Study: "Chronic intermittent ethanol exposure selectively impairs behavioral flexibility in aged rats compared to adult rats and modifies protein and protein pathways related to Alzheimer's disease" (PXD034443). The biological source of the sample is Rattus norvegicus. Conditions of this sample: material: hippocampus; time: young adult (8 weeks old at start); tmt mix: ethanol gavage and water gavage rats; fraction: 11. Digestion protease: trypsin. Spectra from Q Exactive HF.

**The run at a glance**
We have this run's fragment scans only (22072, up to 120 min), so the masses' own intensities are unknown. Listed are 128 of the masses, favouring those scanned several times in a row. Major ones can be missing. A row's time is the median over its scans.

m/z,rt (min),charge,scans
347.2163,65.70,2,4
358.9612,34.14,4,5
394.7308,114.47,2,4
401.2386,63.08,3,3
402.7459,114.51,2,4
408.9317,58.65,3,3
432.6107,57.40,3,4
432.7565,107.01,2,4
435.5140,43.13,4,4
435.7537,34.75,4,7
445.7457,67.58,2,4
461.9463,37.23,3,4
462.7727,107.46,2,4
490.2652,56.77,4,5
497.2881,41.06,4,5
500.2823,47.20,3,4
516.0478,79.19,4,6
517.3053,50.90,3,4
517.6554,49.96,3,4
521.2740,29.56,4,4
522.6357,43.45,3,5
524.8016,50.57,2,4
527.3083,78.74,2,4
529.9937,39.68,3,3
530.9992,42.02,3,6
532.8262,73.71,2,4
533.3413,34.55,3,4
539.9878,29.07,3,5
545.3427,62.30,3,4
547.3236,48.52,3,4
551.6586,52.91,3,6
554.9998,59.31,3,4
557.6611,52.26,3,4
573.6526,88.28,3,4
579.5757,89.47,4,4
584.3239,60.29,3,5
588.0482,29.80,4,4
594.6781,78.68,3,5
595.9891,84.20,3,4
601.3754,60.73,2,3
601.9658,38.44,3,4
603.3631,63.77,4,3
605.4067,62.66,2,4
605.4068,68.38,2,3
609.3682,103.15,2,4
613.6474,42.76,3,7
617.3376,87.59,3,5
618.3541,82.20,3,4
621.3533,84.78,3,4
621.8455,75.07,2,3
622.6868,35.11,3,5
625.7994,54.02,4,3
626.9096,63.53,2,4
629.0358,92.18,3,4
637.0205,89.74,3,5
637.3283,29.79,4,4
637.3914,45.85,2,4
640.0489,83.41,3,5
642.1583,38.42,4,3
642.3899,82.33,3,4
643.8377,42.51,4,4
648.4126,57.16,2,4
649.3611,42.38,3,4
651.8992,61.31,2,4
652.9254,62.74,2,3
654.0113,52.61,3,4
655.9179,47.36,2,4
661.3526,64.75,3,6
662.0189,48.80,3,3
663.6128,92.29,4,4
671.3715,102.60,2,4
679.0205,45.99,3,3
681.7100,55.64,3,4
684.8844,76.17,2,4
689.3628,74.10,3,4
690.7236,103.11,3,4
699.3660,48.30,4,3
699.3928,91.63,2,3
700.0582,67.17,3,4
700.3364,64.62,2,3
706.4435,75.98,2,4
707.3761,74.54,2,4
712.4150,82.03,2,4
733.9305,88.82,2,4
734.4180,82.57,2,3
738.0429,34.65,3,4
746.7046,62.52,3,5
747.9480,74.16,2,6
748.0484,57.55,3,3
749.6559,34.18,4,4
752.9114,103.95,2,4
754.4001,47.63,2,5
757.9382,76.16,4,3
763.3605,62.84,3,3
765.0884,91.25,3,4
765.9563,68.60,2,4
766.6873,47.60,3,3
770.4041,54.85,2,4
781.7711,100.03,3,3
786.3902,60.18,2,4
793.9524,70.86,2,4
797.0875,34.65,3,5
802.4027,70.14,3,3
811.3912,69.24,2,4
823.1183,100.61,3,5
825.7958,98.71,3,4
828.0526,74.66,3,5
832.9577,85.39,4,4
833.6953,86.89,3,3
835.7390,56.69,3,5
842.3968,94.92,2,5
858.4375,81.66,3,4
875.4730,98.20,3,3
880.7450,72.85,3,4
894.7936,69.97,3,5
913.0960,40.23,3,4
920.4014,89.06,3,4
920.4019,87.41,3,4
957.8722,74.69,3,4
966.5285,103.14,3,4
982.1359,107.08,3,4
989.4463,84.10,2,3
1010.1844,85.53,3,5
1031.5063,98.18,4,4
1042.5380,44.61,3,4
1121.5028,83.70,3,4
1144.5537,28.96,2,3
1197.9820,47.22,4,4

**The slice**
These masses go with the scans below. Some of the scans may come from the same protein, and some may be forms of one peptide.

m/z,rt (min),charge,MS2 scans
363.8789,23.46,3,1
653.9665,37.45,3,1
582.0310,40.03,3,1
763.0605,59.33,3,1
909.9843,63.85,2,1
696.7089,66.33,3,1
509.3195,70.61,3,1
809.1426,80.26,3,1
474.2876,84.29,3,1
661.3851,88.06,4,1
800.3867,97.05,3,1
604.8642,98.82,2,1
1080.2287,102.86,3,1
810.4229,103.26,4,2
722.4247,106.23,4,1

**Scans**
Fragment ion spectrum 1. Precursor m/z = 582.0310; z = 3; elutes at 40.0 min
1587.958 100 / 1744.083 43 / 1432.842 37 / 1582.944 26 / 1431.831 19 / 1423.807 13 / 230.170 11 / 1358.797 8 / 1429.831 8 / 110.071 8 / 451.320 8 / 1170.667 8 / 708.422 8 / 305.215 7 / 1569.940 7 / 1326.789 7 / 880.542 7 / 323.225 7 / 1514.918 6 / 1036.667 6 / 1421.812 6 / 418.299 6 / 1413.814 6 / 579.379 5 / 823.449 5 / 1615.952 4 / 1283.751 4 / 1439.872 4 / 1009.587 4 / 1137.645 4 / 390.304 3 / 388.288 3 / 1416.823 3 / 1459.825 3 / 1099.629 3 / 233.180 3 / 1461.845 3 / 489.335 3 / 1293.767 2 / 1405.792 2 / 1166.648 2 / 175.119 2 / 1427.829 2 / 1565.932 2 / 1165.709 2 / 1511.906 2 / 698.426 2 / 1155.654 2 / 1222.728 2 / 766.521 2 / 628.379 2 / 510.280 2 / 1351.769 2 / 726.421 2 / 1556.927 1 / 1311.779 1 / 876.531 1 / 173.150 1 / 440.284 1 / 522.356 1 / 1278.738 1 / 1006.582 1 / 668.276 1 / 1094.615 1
Peptide: (tmtpro)-ALK(tmtpro)DADAK(tmtpro)
Assignment confidence: likely
From: Type II keratin Kb9, isoform CRA_a (Krt76, A6KCR6), a common contaminant, if the peptide is right
Ion assignments: {"precursor": 1744.083, "y1": 451.320, "y4": 708.422, "tag ion": 305.215, "b4": 1036.667, "y5": 823.449, "b2": 489.335, "b7": 1293.767, "b6": 1222.728, "y6++": 628.379, "y2": 522.356}

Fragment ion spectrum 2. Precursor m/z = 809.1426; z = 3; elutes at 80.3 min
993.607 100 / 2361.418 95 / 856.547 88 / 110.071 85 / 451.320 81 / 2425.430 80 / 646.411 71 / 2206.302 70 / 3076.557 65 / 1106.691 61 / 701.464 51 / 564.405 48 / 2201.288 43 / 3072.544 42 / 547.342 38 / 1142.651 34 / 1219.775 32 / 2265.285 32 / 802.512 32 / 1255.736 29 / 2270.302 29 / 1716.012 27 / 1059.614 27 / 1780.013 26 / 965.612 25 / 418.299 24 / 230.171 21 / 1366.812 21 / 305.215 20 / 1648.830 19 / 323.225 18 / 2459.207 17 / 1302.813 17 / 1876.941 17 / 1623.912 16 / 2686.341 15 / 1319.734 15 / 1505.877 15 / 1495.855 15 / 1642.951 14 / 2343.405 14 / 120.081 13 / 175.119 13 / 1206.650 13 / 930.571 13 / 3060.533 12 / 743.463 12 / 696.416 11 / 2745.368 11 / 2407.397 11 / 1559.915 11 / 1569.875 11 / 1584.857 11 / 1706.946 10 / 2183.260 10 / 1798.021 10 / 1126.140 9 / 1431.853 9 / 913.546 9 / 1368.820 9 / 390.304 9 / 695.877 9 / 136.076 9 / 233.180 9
Peptide: (tmtpro)-IEVPLHLLM(ox)EQTHLK(tmtpro)
Assignment confidence: near certain
From: Heat shock protein 105 kDa (Hsph1, Q66HA8)
Ion assignments: {"b6": 993.607, "b5": 856.547, "Imm-H": 110.071, "y1": 451.320, "precursor": 2425.430, "b3": 646.411, "b7": 1106.691, "y3": 701.464, "y2": 564.405, "b2": 547.342, "y7-CH4SO": 1142.651, "b8": 1219.775, "y4": 802.512, "y8-CH4SO": 1255.736, "y12-CH4SO": 1716.012, "y6": 1059.614, "y12": 1780.013, "a6": 965.612, "b1": 418.299, "b9": 1366.812, "tag ion": 305.215, "b9-CH4SO": 1302.813, "b11": 1623.912, "y8": 1319.734, "y10-CH4SO": 1505.877, "b10": 1495.855, "y7": 1206.650, "y5": 930.571, "b4": 743.463, "b11-CH4SO": 1559.915, "y10": 1569.875, "b12-H2O": 1706.946, "b13-CH4SO": 1798.021, "b10-CH4SO": 1431.853, "y5-NH3": 913.546, "y9-CH4SO": 1368.820, "a1": 390.304}

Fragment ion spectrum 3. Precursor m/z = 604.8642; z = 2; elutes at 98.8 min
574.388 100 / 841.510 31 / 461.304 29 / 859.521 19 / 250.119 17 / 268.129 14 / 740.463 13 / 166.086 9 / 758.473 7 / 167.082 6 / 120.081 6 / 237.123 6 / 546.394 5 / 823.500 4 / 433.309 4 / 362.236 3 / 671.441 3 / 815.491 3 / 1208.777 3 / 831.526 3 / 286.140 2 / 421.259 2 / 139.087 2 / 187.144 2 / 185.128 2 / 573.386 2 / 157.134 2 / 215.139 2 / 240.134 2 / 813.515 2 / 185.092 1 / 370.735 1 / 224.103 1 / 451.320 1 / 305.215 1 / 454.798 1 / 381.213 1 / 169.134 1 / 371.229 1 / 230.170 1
Peptide: (tmtpro)-GVIPSTLAF
Assignment confidence: near certain
From: Sigma non-opioid intracellular receptor 1 (Sigmar1, Q9R0C9)
Ion assignments: {"b3": 574.388, "b6-H2O": 841.510, "b2": 461.304, "b6": 859.521, "internal PST-H2O": 268.129, "b5-H2O": 740.463, "y1": 166.086, "b5": 758.473, "internal PS-H2O": 167.082, "Imm-F": 120.081, "y2": 237.123, "a3": 546.394, "a2": 433.309, "b1": 362.236, "b4": 671.441, "a6": 831.526, "internal PST": 286.140, "internal TL-CO": 187.144, "internal LA": 185.128, "internal LA-CO": 157.134, "internal TL": 215.139, "internal PS": 185.092, "tag ion": 305.215}

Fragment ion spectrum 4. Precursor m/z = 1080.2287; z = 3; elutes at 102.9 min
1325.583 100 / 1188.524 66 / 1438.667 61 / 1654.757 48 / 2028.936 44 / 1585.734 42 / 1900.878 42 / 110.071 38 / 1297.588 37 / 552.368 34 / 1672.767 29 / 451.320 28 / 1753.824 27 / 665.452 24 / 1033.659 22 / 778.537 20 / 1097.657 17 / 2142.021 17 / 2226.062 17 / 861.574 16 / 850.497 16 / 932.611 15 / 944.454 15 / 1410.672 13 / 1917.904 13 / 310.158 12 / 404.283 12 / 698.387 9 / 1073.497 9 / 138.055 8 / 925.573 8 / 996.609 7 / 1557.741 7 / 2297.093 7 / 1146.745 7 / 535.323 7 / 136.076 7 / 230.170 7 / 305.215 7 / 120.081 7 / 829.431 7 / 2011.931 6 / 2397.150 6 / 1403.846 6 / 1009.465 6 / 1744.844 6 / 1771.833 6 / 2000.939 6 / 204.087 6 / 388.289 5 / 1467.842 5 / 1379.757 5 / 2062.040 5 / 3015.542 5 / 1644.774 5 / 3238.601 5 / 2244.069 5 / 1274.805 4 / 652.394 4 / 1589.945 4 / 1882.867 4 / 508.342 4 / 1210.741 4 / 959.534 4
Peptide: (tmtpro)-VMYMDEDHLFSVEQITAM(ox)LLTK(tmtpro)
Assignment confidence: near certain
From: Heat shock protein 105 kDa (Hsph1, Q66HA8)
Ion assignments: {"b8": 1325.583, "b7": 1188.524, "b9": 1438.667, "b11-H2O": 1654.757, "b14": 2028.936, "b10": 1585.734, "b13": 1900.878, "Imm-H": 110.071, "a8": 1297.588, "y2": 552.368, "b11": 1672.767, "y1": 451.320, "b12-H2O": 1753.824, "y3": 665.452, "y7-CH4SO": 1033.659, "y4": 778.537, "y7": 1097.657, "b15": 2142.021, "b16-NH3": 2226.062, "y5-CH4SO": 861.574, "y6-CH4SO": 932.611, "b5": 944.454, "a9": 1410.672, "b1": 404.283, "b3": 698.387, "b6": 1073.497, "y5": 925.573, "y6": 996.609, "a10": 1557.741, "b17-NH3": 2297.093, "y8-CH4SO": 1146.745, "b2": 535.323, "Imm-Y": 136.076, "tag ion": 305.215, "Imm-F": 120.081, "b4": 829.431, "b18-CH4SO": 2397.150, "y10-CH4SO": 1403.846, "b12": 1771.833, "a14": 2000.939, "y10": 1467.842, "a11": 1644.774, "y9-CH4SO": 1274.805, "y12-CH4SO": 1589.945, "b13-H2O": 1882.867, "y8": 1210.741}

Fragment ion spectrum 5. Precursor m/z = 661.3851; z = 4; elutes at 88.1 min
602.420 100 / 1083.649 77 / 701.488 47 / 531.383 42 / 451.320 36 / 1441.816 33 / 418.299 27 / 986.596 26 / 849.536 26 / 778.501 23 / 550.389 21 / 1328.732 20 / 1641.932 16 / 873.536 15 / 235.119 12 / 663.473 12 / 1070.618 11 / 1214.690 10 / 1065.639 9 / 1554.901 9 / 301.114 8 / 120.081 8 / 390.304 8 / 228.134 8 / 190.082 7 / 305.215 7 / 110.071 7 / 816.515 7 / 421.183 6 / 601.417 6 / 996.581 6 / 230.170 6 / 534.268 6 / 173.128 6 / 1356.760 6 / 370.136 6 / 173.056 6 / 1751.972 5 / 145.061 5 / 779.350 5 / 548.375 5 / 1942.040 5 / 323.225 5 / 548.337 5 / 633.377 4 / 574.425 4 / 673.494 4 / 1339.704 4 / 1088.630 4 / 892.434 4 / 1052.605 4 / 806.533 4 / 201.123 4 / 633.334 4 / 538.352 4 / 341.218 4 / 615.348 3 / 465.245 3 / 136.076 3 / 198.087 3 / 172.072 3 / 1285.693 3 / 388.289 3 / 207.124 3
Peptide: (tmtpro)-ILAVN(deam)GQSIINMPHADIVK(tmtpro)
Assignment confidence: near certain
From: Membrane-associated guanylate kinase, WW and PDZ domain-containing protein 2 (Magi2, O88382)
Ion assignments: {"b3": 602.420, "y7": 1083.649, "b4": 701.488, "b2": 531.383, "y1": 451.320, "y10": 1441.816, "b1": 418.299, "y6": 986.596, "y5": 849.536, "y4": 778.501, "y2": 550.389, "y9": 1328.732, "y12": 1641.932, "b6": 873.536, "internal PH": 235.119, "y3": 663.473, "b8-H2O": 1070.618, "y8": 1214.690, "y7-H2O": 1065.639, "y11": 1554.901, "internal N(deam)GQ": 301.114, "a1": 390.304, "internal IN": 228.134, "tag ion": 305.215, "Imm-H": 110.071, "b5": 816.515, "internal PHAD": 421.183, "internal PHADI": 534.268, "internal SI-CO": 173.128, "internal N(deam)G": 173.056, "y13-H2O": 1751.972, "internal N(deam)G-CO": 145.061, "y15": 1942.040, "a3": 574.425, "a4": 673.494, "b8": 1088.630, "internal SI": 201.123, "internal PHADIV": 633.334, "internal IIN": 341.218, "internal PH-CO": 207.124}

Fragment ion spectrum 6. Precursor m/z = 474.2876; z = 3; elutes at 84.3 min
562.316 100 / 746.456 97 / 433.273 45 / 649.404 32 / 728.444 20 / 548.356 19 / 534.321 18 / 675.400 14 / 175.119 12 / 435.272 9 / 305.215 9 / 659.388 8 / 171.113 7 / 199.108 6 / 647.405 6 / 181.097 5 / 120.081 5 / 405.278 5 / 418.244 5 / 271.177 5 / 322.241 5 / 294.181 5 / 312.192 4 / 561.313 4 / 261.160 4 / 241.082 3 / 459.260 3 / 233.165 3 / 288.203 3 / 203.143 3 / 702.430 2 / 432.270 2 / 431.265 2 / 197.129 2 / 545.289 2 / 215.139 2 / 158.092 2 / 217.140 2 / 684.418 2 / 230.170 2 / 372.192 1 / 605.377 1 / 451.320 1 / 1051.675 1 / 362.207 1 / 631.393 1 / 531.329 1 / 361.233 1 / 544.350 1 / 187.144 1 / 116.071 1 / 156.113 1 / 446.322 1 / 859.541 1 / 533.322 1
Peptide: (tmtpro)-QELPTLFLR
Assignment confidence: near certain
From: Uncharacterized protein C6orf136 homolog (Q6MG12)
Ion assignments: {"b2": 562.316, "y6": 746.456, "b1": 433.273, "y5": 649.404, "y6-H2O": 728.444, "y4": 548.356, "a2": 534.321, "b3": 675.400, "y1": 175.119, "y3": 435.272, "tag ion": 305.215, "internal PT-CO": 171.113, "internal PT": 199.108, "a3": 647.405, "internal PT-H2O": 181.097, "Imm-F": 120.081, "a1": 405.278, "y3-NH3": 418.244, "y2-NH3": 271.177, "internal LPT-H2O": 294.181, "internal LPT": 312.192, "internal LF": 261.160, "internal PTLF": 459.260, "internal LF-CO": 233.165, "y2": 288.203, "internal TL-H2O": 197.129, "b2-NH3": 545.289, "internal TL": 215.139, "y1-NH3": 158.092, "internal TLF": 362.207, "y5-H2O": 631.393, "y4-NH3": 531.329, "internal TL-CO": 187.144, "y7": 859.541}

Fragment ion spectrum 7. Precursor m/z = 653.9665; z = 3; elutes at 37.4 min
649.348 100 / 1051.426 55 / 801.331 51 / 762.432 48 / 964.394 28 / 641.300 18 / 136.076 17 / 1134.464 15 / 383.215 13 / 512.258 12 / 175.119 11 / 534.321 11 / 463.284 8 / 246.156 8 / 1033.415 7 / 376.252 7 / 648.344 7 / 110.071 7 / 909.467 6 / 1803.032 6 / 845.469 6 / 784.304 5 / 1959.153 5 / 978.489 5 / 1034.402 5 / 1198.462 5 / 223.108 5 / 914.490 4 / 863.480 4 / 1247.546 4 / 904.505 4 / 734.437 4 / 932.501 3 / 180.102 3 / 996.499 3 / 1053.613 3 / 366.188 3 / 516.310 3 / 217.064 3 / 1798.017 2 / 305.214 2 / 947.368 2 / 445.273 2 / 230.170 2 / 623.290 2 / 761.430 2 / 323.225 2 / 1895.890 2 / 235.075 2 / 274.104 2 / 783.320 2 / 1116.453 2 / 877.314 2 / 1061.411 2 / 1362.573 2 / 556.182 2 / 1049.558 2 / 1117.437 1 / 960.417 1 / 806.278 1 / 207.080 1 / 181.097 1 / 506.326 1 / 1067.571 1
Peptide: (tmtpro)-ASADLM(ox)SYC(cam)EEHAR
Assignment confidence: near certain
From: Guanine nucleotide-binding protein subunit gamma (Gng12, A0A8I6GAY3)
Ion assignments: {"b4": 649.348, "y8": 1051.426, "y6": 801.331, "b5": 762.432, "y7": 964.394, "y5": 641.300, "Imm-Y": 136.076, "y9-CH4SO": 1134.464, "y3": 383.215, "y4": 512.258, "y1": 175.119, "b3": 534.321, "b2": 463.284, "y2": 246.156, "y8-H2O": 1033.415, "b1": 376.252, "Imm-H": 110.071, "b6": 909.467, "b6-CH4SO": 845.469, "y6-NH3": 784.304, "b7-H2O": 978.489, "y8-NH3": 1034.402, "y9": 1198.462, "y10-CH4SO": 1247.546, "a5": 734.437, "b7-CH4SO": 932.501, "b7": 996.499, "y3-NH3": 366.188, "b3-H2O": 516.310, "internal M(ox)S-H2O": 217.064, "tag ion": 305.214, "y7-NH3": 947.368, "b2-H2O": 445.273, "y5-H2O": 623.290, "internal M(ox)S": 235.075, "internal SAD": 274.104, "y6-H2O": 783.320, "y11-CH4SO": 1362.573, "internal C(cam)EEH": 556.182, "internal M(ox)S-CO": 207.080, "a3": 506.326}

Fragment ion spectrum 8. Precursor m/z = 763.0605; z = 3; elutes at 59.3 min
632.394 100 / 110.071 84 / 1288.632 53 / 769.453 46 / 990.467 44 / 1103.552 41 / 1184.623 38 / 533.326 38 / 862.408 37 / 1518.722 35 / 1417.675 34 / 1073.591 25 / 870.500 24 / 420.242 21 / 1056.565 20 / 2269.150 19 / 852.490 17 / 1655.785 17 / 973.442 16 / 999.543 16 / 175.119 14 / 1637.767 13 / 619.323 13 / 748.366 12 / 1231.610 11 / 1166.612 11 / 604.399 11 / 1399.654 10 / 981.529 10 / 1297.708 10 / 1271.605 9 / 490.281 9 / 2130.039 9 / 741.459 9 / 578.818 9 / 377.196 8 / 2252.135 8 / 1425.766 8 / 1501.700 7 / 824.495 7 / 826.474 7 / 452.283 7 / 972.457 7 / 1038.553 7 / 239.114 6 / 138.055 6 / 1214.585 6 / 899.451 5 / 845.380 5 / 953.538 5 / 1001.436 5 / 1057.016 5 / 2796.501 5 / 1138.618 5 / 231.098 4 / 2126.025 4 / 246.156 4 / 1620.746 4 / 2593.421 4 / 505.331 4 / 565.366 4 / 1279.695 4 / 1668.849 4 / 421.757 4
Peptide: (tmtpro)-DLVHTEGQLQNEEIMAR
Assignment confidence: near certain
From: Intraflagellar transport 25 (Ift25, B1WC57)
Ion assignments: {"b3": 632.394, "Imm-H": 110.071, "y11": 1288.632, "b4": 769.453, "y8": 990.467, "y9": 1103.552, "b8": 1184.623, "b2": 533.326, "y7": 862.408, "y13": 1518.722, "y12": 1417.675, "b5": 870.500, "b1": 420.242, "b7": 1056.565, "b5-H2O": 852.490, "y14": 1655.785, "y8-NH3": 973.442, "b6": 999.543, "y1": 175.119, "y14-H2O": 1637.767, "y5": 619.323, "y6": 748.366, "y10": 1231.610, "b8-H2O": 1166.612, "a3": 604.399, "y12-H2O": 1399.654, "b6-H2O": 981.529, "b9": 1297.708, "y11-NH3": 1271.605, "y4": 490.281, "a4": 741.459, "y3": 377.196, "b10": 1425.766, "y13-NH3": 1501.700, "y8-H2O": 972.457, "b7-H2O": 1038.553, "internal HT": 239.114, "y10-NH3": 1214.585, "b13++": 899.451, "y7-NH3": 845.380, "internal TE": 231.098, "y2": 246.156, "a2": 505.331, "b9-H2O": 1279.695, "b12": 1668.849}

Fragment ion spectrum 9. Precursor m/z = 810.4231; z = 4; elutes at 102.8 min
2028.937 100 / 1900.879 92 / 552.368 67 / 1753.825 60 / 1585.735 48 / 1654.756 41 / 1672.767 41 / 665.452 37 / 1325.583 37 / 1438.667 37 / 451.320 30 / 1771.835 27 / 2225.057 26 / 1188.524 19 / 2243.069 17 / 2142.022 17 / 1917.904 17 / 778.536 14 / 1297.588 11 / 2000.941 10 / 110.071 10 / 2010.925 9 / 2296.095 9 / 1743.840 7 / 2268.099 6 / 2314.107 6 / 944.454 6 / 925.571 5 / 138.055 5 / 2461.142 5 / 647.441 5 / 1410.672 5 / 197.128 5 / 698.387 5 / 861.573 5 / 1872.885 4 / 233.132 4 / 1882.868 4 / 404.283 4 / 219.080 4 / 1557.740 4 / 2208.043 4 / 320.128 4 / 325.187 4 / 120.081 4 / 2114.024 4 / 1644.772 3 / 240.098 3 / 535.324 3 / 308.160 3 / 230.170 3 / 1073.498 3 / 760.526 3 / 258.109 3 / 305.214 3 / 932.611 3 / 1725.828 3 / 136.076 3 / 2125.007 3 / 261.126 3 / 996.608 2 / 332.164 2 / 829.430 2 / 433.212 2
The same neutral mass as scan 4, at another charge and at about the same time. Recurring here: that scan's b14, b15, y1, y2, y3, y4, y5 and y6.
Peptide: (tmtpro)-VMYMDEDHLFSVEQITAM(ox)LLTK(tmtpro)
Assignment confidence: near certain
From: Heat shock protein 105 kDa (Hsph1, Q66HA8)
Ion assignments: {"b14": 2028.937, "b13": 1900.879, "y2": 552.368, "b12-H2O": 1753.825, "b10": 1585.735, "b11-H2O": 1654.756, "b11": 1672.767, "y3": 665.452, "b8": 1325.583, "b9": 1438.667, "y1": 451.320, "b12": 1771.835, "b16-H2O": 2225.057, "b7": 1188.524, "b16": 2243.069, "b15": 2142.022, "y4": 778.536, "a8": 1297.588, "a14": 2000.941, "Imm-H": 110.071, "b14-H2O": 2010.925, "b17-H2O": 2296.095, "a12": 1743.840, "b17": 2314.107, "b5": 944.454, "y5": 925.571, "b18": 2461.142, "y3-H2O": 647.441, "a9": 1410.672, "b3": 698.387, "y5-CH4SO": 861.573, "a13": 1872.885, "internal M(ox)L-CO": 233.132, "b13-H2O": 1882.868, "b1": 404.283, "internal AM(ox)": 219.080, "a10": 1557.740, "internal TAM(ox)": 320.128, "Imm-F": 120.081, "a15": 2114.024, "a11": 1644.772, "internal EQ-H2O": 240.098, "b2": 535.324, "b6": 1073.498, "y4-H2O": 760.526, "internal EQ": 258.109, "tag ion": 305.214, "y6-CH4SO": 932.611, "Imm-Y": 136.076, "b15-NH3": 2125.007, "internal M(ox)L": 261.126, "y6": 996.608, "internal AM(ox)L": 332.164, "b4": 829.430, "internal ITAM(ox)": 433.212}

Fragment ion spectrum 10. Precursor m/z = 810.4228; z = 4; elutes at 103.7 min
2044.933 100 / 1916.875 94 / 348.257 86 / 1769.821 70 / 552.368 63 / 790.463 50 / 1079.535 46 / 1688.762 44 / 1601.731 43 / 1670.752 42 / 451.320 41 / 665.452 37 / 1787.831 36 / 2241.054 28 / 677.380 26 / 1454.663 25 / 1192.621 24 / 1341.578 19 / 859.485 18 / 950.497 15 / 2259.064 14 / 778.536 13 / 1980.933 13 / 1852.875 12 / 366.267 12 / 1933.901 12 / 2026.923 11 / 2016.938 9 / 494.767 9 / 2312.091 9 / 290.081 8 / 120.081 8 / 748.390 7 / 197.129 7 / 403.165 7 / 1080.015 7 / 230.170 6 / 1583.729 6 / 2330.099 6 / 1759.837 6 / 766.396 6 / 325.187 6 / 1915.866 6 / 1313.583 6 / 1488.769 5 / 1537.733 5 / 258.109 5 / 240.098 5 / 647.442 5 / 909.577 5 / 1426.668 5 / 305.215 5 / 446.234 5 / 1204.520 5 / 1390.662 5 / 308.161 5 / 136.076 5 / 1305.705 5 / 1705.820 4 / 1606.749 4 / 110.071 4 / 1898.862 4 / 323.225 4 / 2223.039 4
Peptide: (tmtpro)-VMYM(ox)DEDHLFSVEQITAMLLTK(tmtpro)
Assignment confidence: toss-up
Alternative assignments: (tmtpro)-VM(ox)YMDEDHLFSVEQITAMLLTK(tmtpro), toss-up
The site of the modification is ambiguous.
From: Heat shock protein 105 kDa (Hsph1, Q66HA8)
Ion assignments (best match): {"b14": 2044.933, "b13": 1916.875, "b12-H2O": 1769.821, "y2": 552.368, "b11": 1688.762, "b10": 1601.731, "b11-H2O": 1670.752, "y1": 451.320, "y3": 665.452, "b12": 1787.831, "b16-H2O": 2241.054, "b9": 1454.663, "b8": 1341.578, "b16": 2259.064, "y4": 778.536, "b14-CH4SO": 1980.933, "b13-CH4SO": 1852.875, "b14-H2O": 2026.923, "a14": 2016.938, "b17-H2O": 2312.091, "Imm-F": 120.081, "b10-H2O": 1583.729, "b17": 2330.099, "a12": 1759.837, "a8": 1313.583, "b10-CH4SO": 1537.733, "internal EQ": 258.109, "internal EQ-H2O": 240.098, "y3-H2O": 647.442, "y5": 909.577, "a9": 1426.668, "tag ion": 305.215, "b7": 1204.520, "b9-CH4SO": 1390.662, "Imm-Y": 136.076, "Imm-H": 110.071, "b13-H2O": 1898.862}

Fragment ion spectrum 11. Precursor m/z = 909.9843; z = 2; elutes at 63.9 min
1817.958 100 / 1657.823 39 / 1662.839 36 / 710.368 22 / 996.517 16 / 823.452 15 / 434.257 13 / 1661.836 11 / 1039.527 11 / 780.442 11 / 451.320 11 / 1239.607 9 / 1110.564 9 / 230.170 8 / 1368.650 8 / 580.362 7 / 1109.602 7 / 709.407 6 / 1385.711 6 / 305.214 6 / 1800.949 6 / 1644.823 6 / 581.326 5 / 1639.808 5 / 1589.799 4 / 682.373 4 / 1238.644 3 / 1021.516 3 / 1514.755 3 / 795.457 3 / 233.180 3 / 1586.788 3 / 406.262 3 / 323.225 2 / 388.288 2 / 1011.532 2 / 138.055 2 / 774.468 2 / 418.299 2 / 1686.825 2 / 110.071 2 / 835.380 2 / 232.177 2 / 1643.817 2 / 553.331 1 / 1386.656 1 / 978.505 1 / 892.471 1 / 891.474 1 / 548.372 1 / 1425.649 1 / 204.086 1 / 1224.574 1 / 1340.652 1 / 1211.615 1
Peptide: (tmtpro)-EFEISEAEEK(tmtpro)
Assignment confidence: near certain
From: Syndecan-2 (Sdc2, P34900)
Ion assignments: {"b3": 710.368, "y6": 996.517, "b4": 823.452, "b1": 434.257, "b6": 1039.527, "y4": 780.442, "y1": 451.320, "b8": 1239.607, "b7": 1110.564, "b9": 1368.650, "y2": 580.362, "y7": 1109.602, "y3": 709.407, "y9": 1385.711, "tag ion": 305.214, "b2": 581.326, "a3": 682.373, "y8": 1238.644, "b6-H2O": 1021.516, "a4": 795.457, "a1": 406.262, "a6": 1011.532, "a2": 553.331, "y6-H2O": 978.505, "b5-H2O": 892.471, "y5-H2O": 891.474, "a9": 1340.652, "a8": 1211.615}

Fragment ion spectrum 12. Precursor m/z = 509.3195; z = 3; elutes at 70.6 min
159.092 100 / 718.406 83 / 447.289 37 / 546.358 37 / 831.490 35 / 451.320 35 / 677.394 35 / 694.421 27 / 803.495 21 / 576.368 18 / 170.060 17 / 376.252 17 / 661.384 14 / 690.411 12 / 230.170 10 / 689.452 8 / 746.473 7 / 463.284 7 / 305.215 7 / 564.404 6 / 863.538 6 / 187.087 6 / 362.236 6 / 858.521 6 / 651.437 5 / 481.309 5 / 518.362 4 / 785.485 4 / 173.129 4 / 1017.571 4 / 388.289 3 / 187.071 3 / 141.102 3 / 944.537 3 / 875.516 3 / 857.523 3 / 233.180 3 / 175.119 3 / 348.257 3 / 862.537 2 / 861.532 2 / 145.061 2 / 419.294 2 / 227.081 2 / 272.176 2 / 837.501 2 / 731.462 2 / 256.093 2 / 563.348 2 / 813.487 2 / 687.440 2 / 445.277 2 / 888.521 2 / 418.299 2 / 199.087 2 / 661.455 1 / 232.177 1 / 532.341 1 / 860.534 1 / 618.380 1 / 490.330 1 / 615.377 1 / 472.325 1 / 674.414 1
Peptide: (tmtpro)-GTLLGESLK(tmtpro)
Assignment confidence: near certain
From: TIP41-like protein (Tiprl, A2VCX1)
Ion assignments: {"y1": 451.320, "b3": 576.368, "b4": 689.452, "b5": 746.473, "b2": 463.284, "tag ion": 305.215, "y2": 564.404, "b1": 362.236, "y3": 651.437, "b7-H2O": 944.537, "b6": 875.516, "y5": 837.501, "b2-H2O": 445.277, "a4": 661.455, "y7++": 532.341}

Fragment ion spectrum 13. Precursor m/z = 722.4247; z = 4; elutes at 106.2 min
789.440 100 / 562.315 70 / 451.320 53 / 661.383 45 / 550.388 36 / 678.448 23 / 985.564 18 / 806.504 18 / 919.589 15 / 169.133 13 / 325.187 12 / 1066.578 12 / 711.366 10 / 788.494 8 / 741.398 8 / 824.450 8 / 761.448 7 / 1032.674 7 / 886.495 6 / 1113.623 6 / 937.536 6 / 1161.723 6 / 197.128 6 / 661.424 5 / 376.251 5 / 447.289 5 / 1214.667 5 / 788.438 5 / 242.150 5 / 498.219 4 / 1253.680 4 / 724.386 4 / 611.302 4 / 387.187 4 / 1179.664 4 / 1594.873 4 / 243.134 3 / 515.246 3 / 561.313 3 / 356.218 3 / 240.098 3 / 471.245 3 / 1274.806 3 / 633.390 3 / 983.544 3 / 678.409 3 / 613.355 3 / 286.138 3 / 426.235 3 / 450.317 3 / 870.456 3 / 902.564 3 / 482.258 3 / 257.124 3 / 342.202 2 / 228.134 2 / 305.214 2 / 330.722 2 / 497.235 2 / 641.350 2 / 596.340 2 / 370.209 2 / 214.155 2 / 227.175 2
Peptide: (tmtpro)-AADVQPVQTGLDLLEILQQVK(tmtpro)
Assignment confidence: near certain
From: 2',3'-cyclic-nucleotide 3'-phosphodiesterase (Cnp, P13233)
Ion assignments: {"b5": 789.440, "b3": 562.315, "y1": 451.320, "b4": 661.383, "y2": 550.388, "y3": 678.448, "b7": 985.564, "y4": 806.504, "y5": 919.589, "internal PV-CO": 169.133, "internal VQP": 325.187, "y4-H2O": 788.494, "a5": 761.448, "y6": 1032.674, "b6": 886.495, "b8": 1113.623, "y7": 1161.723, "internal PV": 197.128, "y3-NH3": 661.424, "b1": 376.251, "b2": 447.289, "b9": 1214.667, "internal LQ": 242.150, "b10-H2O": 1253.680, "internal TGLD": 387.187, "b13-H2O": 1594.873, "internal LE": 243.134, "internal LLE": 356.218, "internal DLLE": 471.245, "y8": 1274.806, "a4": 633.390, "internal ADV": 286.138, "internal PVQT": 426.235, "y5-NH3": 902.564, "internal QQ": 257.124, "internal LDL": 342.202, "internal VQ": 228.134, "tag ion": 305.214, "internal PVQTGL": 596.340, "internal LQQ": 370.209, "internal LQ-CO": 214.155, "internal LL": 227.175}

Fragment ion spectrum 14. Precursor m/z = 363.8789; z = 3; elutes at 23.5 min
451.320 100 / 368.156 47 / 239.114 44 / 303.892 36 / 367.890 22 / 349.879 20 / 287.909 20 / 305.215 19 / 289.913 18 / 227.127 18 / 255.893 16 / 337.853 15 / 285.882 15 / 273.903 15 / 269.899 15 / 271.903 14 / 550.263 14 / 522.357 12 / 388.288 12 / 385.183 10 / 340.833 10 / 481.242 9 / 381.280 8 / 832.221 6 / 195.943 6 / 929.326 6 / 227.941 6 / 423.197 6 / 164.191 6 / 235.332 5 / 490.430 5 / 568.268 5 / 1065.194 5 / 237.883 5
Peptide: THEISAK(tmtpro)
Assignment confidence: near certain
From: Heat shock protein 105 kDa (Hsph1, Q66HA8)
Ion assignments: {"y1": 451.320, "b3": 368.156, "b2": 239.114, "tag ion": 305.215, "b5-H2O": 550.263, "y2": 522.357, "b4": 481.242, "b5": 568.268}

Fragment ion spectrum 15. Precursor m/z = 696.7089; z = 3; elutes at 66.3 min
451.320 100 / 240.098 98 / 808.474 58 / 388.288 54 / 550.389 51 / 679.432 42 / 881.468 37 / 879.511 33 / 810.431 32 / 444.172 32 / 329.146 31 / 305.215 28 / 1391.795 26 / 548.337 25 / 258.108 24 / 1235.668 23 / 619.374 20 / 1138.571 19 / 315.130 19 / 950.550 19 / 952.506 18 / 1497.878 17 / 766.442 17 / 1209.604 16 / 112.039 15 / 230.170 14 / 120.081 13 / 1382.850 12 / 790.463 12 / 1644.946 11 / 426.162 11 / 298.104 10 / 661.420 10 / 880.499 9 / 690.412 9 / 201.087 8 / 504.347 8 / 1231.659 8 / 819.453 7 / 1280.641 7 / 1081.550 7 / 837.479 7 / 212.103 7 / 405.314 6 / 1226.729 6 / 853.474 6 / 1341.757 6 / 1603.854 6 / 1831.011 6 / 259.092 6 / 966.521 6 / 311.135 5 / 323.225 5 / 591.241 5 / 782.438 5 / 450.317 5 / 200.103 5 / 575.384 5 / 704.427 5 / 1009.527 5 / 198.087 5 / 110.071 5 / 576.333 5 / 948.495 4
Peptide: (ac)-SQADFDK(tmtpro)AAEEVK(tmtpro)
Assignment confidence: near certain
From: Acyl-CoA-binding protein (Dbi, P11030)
Ion assignments: {"y1": 451.320, "b2-H2O": 240.098, "y4": 808.474, "y2": 550.389, "y3": 679.432, "y5": 879.511, "internal DFDK(tmtpro)": 810.431, "b4": 444.172, "b3": 329.146, "tag ion": 305.215, "internal DK(tmtpro)": 548.337, "b2": 258.108, "internal DK(tmtpro)A": 619.374, "b7": 1138.571, "internal QAD": 315.130, "y6": 950.550, "y8": 1497.878, "internal FDK(tmtpro)A": 766.442, "b8": 1209.604, "Imm-F": 120.081, "y7": 1382.850, "y4-H2O": 790.463, "y9": 1644.946, "b4-H2O": 426.162, "y3-H2O": 661.420, "internal DK(tmtpro)AA": 690.412, "internal AE": 201.087, "internal K(tmtpro)A": 504.347, "b9": 1280.641, "y11": 1831.011, "internal EE": 259.092, "b3-H2O": 311.135, "b5": 591.241, "internal QA": 200.103, "internal K(tmtpro)AA": 575.384, "internal K(tmtpro)AAE": 704.427}

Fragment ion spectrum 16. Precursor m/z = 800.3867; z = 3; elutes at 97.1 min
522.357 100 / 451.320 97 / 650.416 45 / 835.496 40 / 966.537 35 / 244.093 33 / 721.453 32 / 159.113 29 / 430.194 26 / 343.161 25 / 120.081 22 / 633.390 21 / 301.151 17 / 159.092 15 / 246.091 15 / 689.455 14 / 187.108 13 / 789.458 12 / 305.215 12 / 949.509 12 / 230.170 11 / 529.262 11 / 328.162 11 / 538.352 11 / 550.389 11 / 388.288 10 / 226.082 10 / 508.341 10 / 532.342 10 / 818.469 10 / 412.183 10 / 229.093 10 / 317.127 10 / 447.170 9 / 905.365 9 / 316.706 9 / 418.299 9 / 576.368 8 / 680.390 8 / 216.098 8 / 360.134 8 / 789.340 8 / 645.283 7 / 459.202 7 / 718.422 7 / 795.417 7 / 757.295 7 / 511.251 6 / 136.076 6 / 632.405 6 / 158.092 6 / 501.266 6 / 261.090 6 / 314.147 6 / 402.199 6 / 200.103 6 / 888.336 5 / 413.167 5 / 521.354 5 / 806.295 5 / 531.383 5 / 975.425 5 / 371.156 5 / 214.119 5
Peptide: SVNEVMEWMNNVMNAQAK(tmtpro)
Assignment confidence: near certain
From: Heat shock protein 105 kDa (Hsph1, Q66HA8)
Ion assignments: {"y2": 522.357, "y1": 451.320, "y3": 650.416, "y5": 835.496, "y6": 966.537, "internal NE": 244.093, "y4": 721.453, "a2": 159.113, "b4": 430.194, "internal VNE": 343.161, "y3-NH3": 633.390, "b3": 301.151, "Imm-W": 159.092, "internal MN": 246.091, "b2": 187.108, "tag ion": 305.215, "y6-NH3": 949.509, "b5": 529.262, "internal NNV": 328.162, "internal NE-H2O": 226.082, "y5-NH3": 818.469, "b4-H2O": 412.183, "internal NN": 229.093, "internal MNA": 317.127, "internal MEW": 447.170, "internal NE-CO": 216.098, "internal MNN": 360.134, "b7": 789.340, "internal MNNV": 459.202, "b5-H2O": 511.251, "y3-H2O": 632.405, "a5": 501.266, "internal ME": 261.090, "internal NAQ": 314.147, "a4": 402.199, "internal AQ": 200.103, "b4-NH3": 413.167, "b8": 975.425, "internal VN": 214.119}

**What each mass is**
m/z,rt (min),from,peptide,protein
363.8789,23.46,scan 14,THEISAK(tmtpro),Hsph1
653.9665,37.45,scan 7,(tmtpro)-ASADLM(ox)SYC(cam)EEHAR,Gng12
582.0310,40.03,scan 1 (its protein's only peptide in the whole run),(tmtpro)-ALK(tmtpro)DADAK(tmtpro) (uncertain),"Krt76, a contaminant, if the peptide is right (rests on one peptide)"
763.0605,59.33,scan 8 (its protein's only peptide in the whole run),(tmtpro)-DLVHTEGQLQNEEIMAR,Ift25 (rests on one peptide)
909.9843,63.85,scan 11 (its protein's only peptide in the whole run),(tmtpro)-EFEISEAEEK(tmtpro),Sdc2 (rests on one peptide)
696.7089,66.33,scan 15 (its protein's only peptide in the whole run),(ac)-SQADFDK(tmtpro)AAEEVK(tmtpro),Dbi (rests on one peptide)
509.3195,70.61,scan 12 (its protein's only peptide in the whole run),(tmtpro)-GTLLGESLK(tmtpro),Tiprl (rests on one peptide)
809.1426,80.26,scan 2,(tmtpro)-IEVPLHLLM(ox)EQTHLK(tmtpro),Hsph1
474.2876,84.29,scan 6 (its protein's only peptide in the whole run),(tmtpro)-QELPTLFLR,Uncharacterized protein C6orf136 homolog (Q6MG12) (rests on one peptide)
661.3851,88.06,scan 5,(tmtpro)-ILAVN(deam)GQSIINMPHADIVK(tmtpro),Magi2
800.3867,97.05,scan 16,SVNEVMEWMNNVMNAQAK(tmtpro),Hsph1
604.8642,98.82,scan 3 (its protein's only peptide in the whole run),(tmtpro)-GVIPSTLAF,Sigmar1 (rests on one peptide)
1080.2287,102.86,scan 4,(tmtpro)-VMYMDEDHLFSVEQITAM(ox)LLTK(tmtpro),Hsph1
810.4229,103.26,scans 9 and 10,(tmtpro)-VMYMDEDHLFSVEQITAM(ox)LLTK(tmtpro),Hsph1
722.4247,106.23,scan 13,(tmtpro)-AADVQPVQTGLDLLEILQQVK(tmtpro),Cnp

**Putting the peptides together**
- Scans 2, 4, 9, 10, 14 and 16: 4 peptides of Heat shock protein 105 kDa (Hsph1, Q66HA8). These scans cover residues 103-124, 317-331, 755-772 and 783-789 of its 858 residues.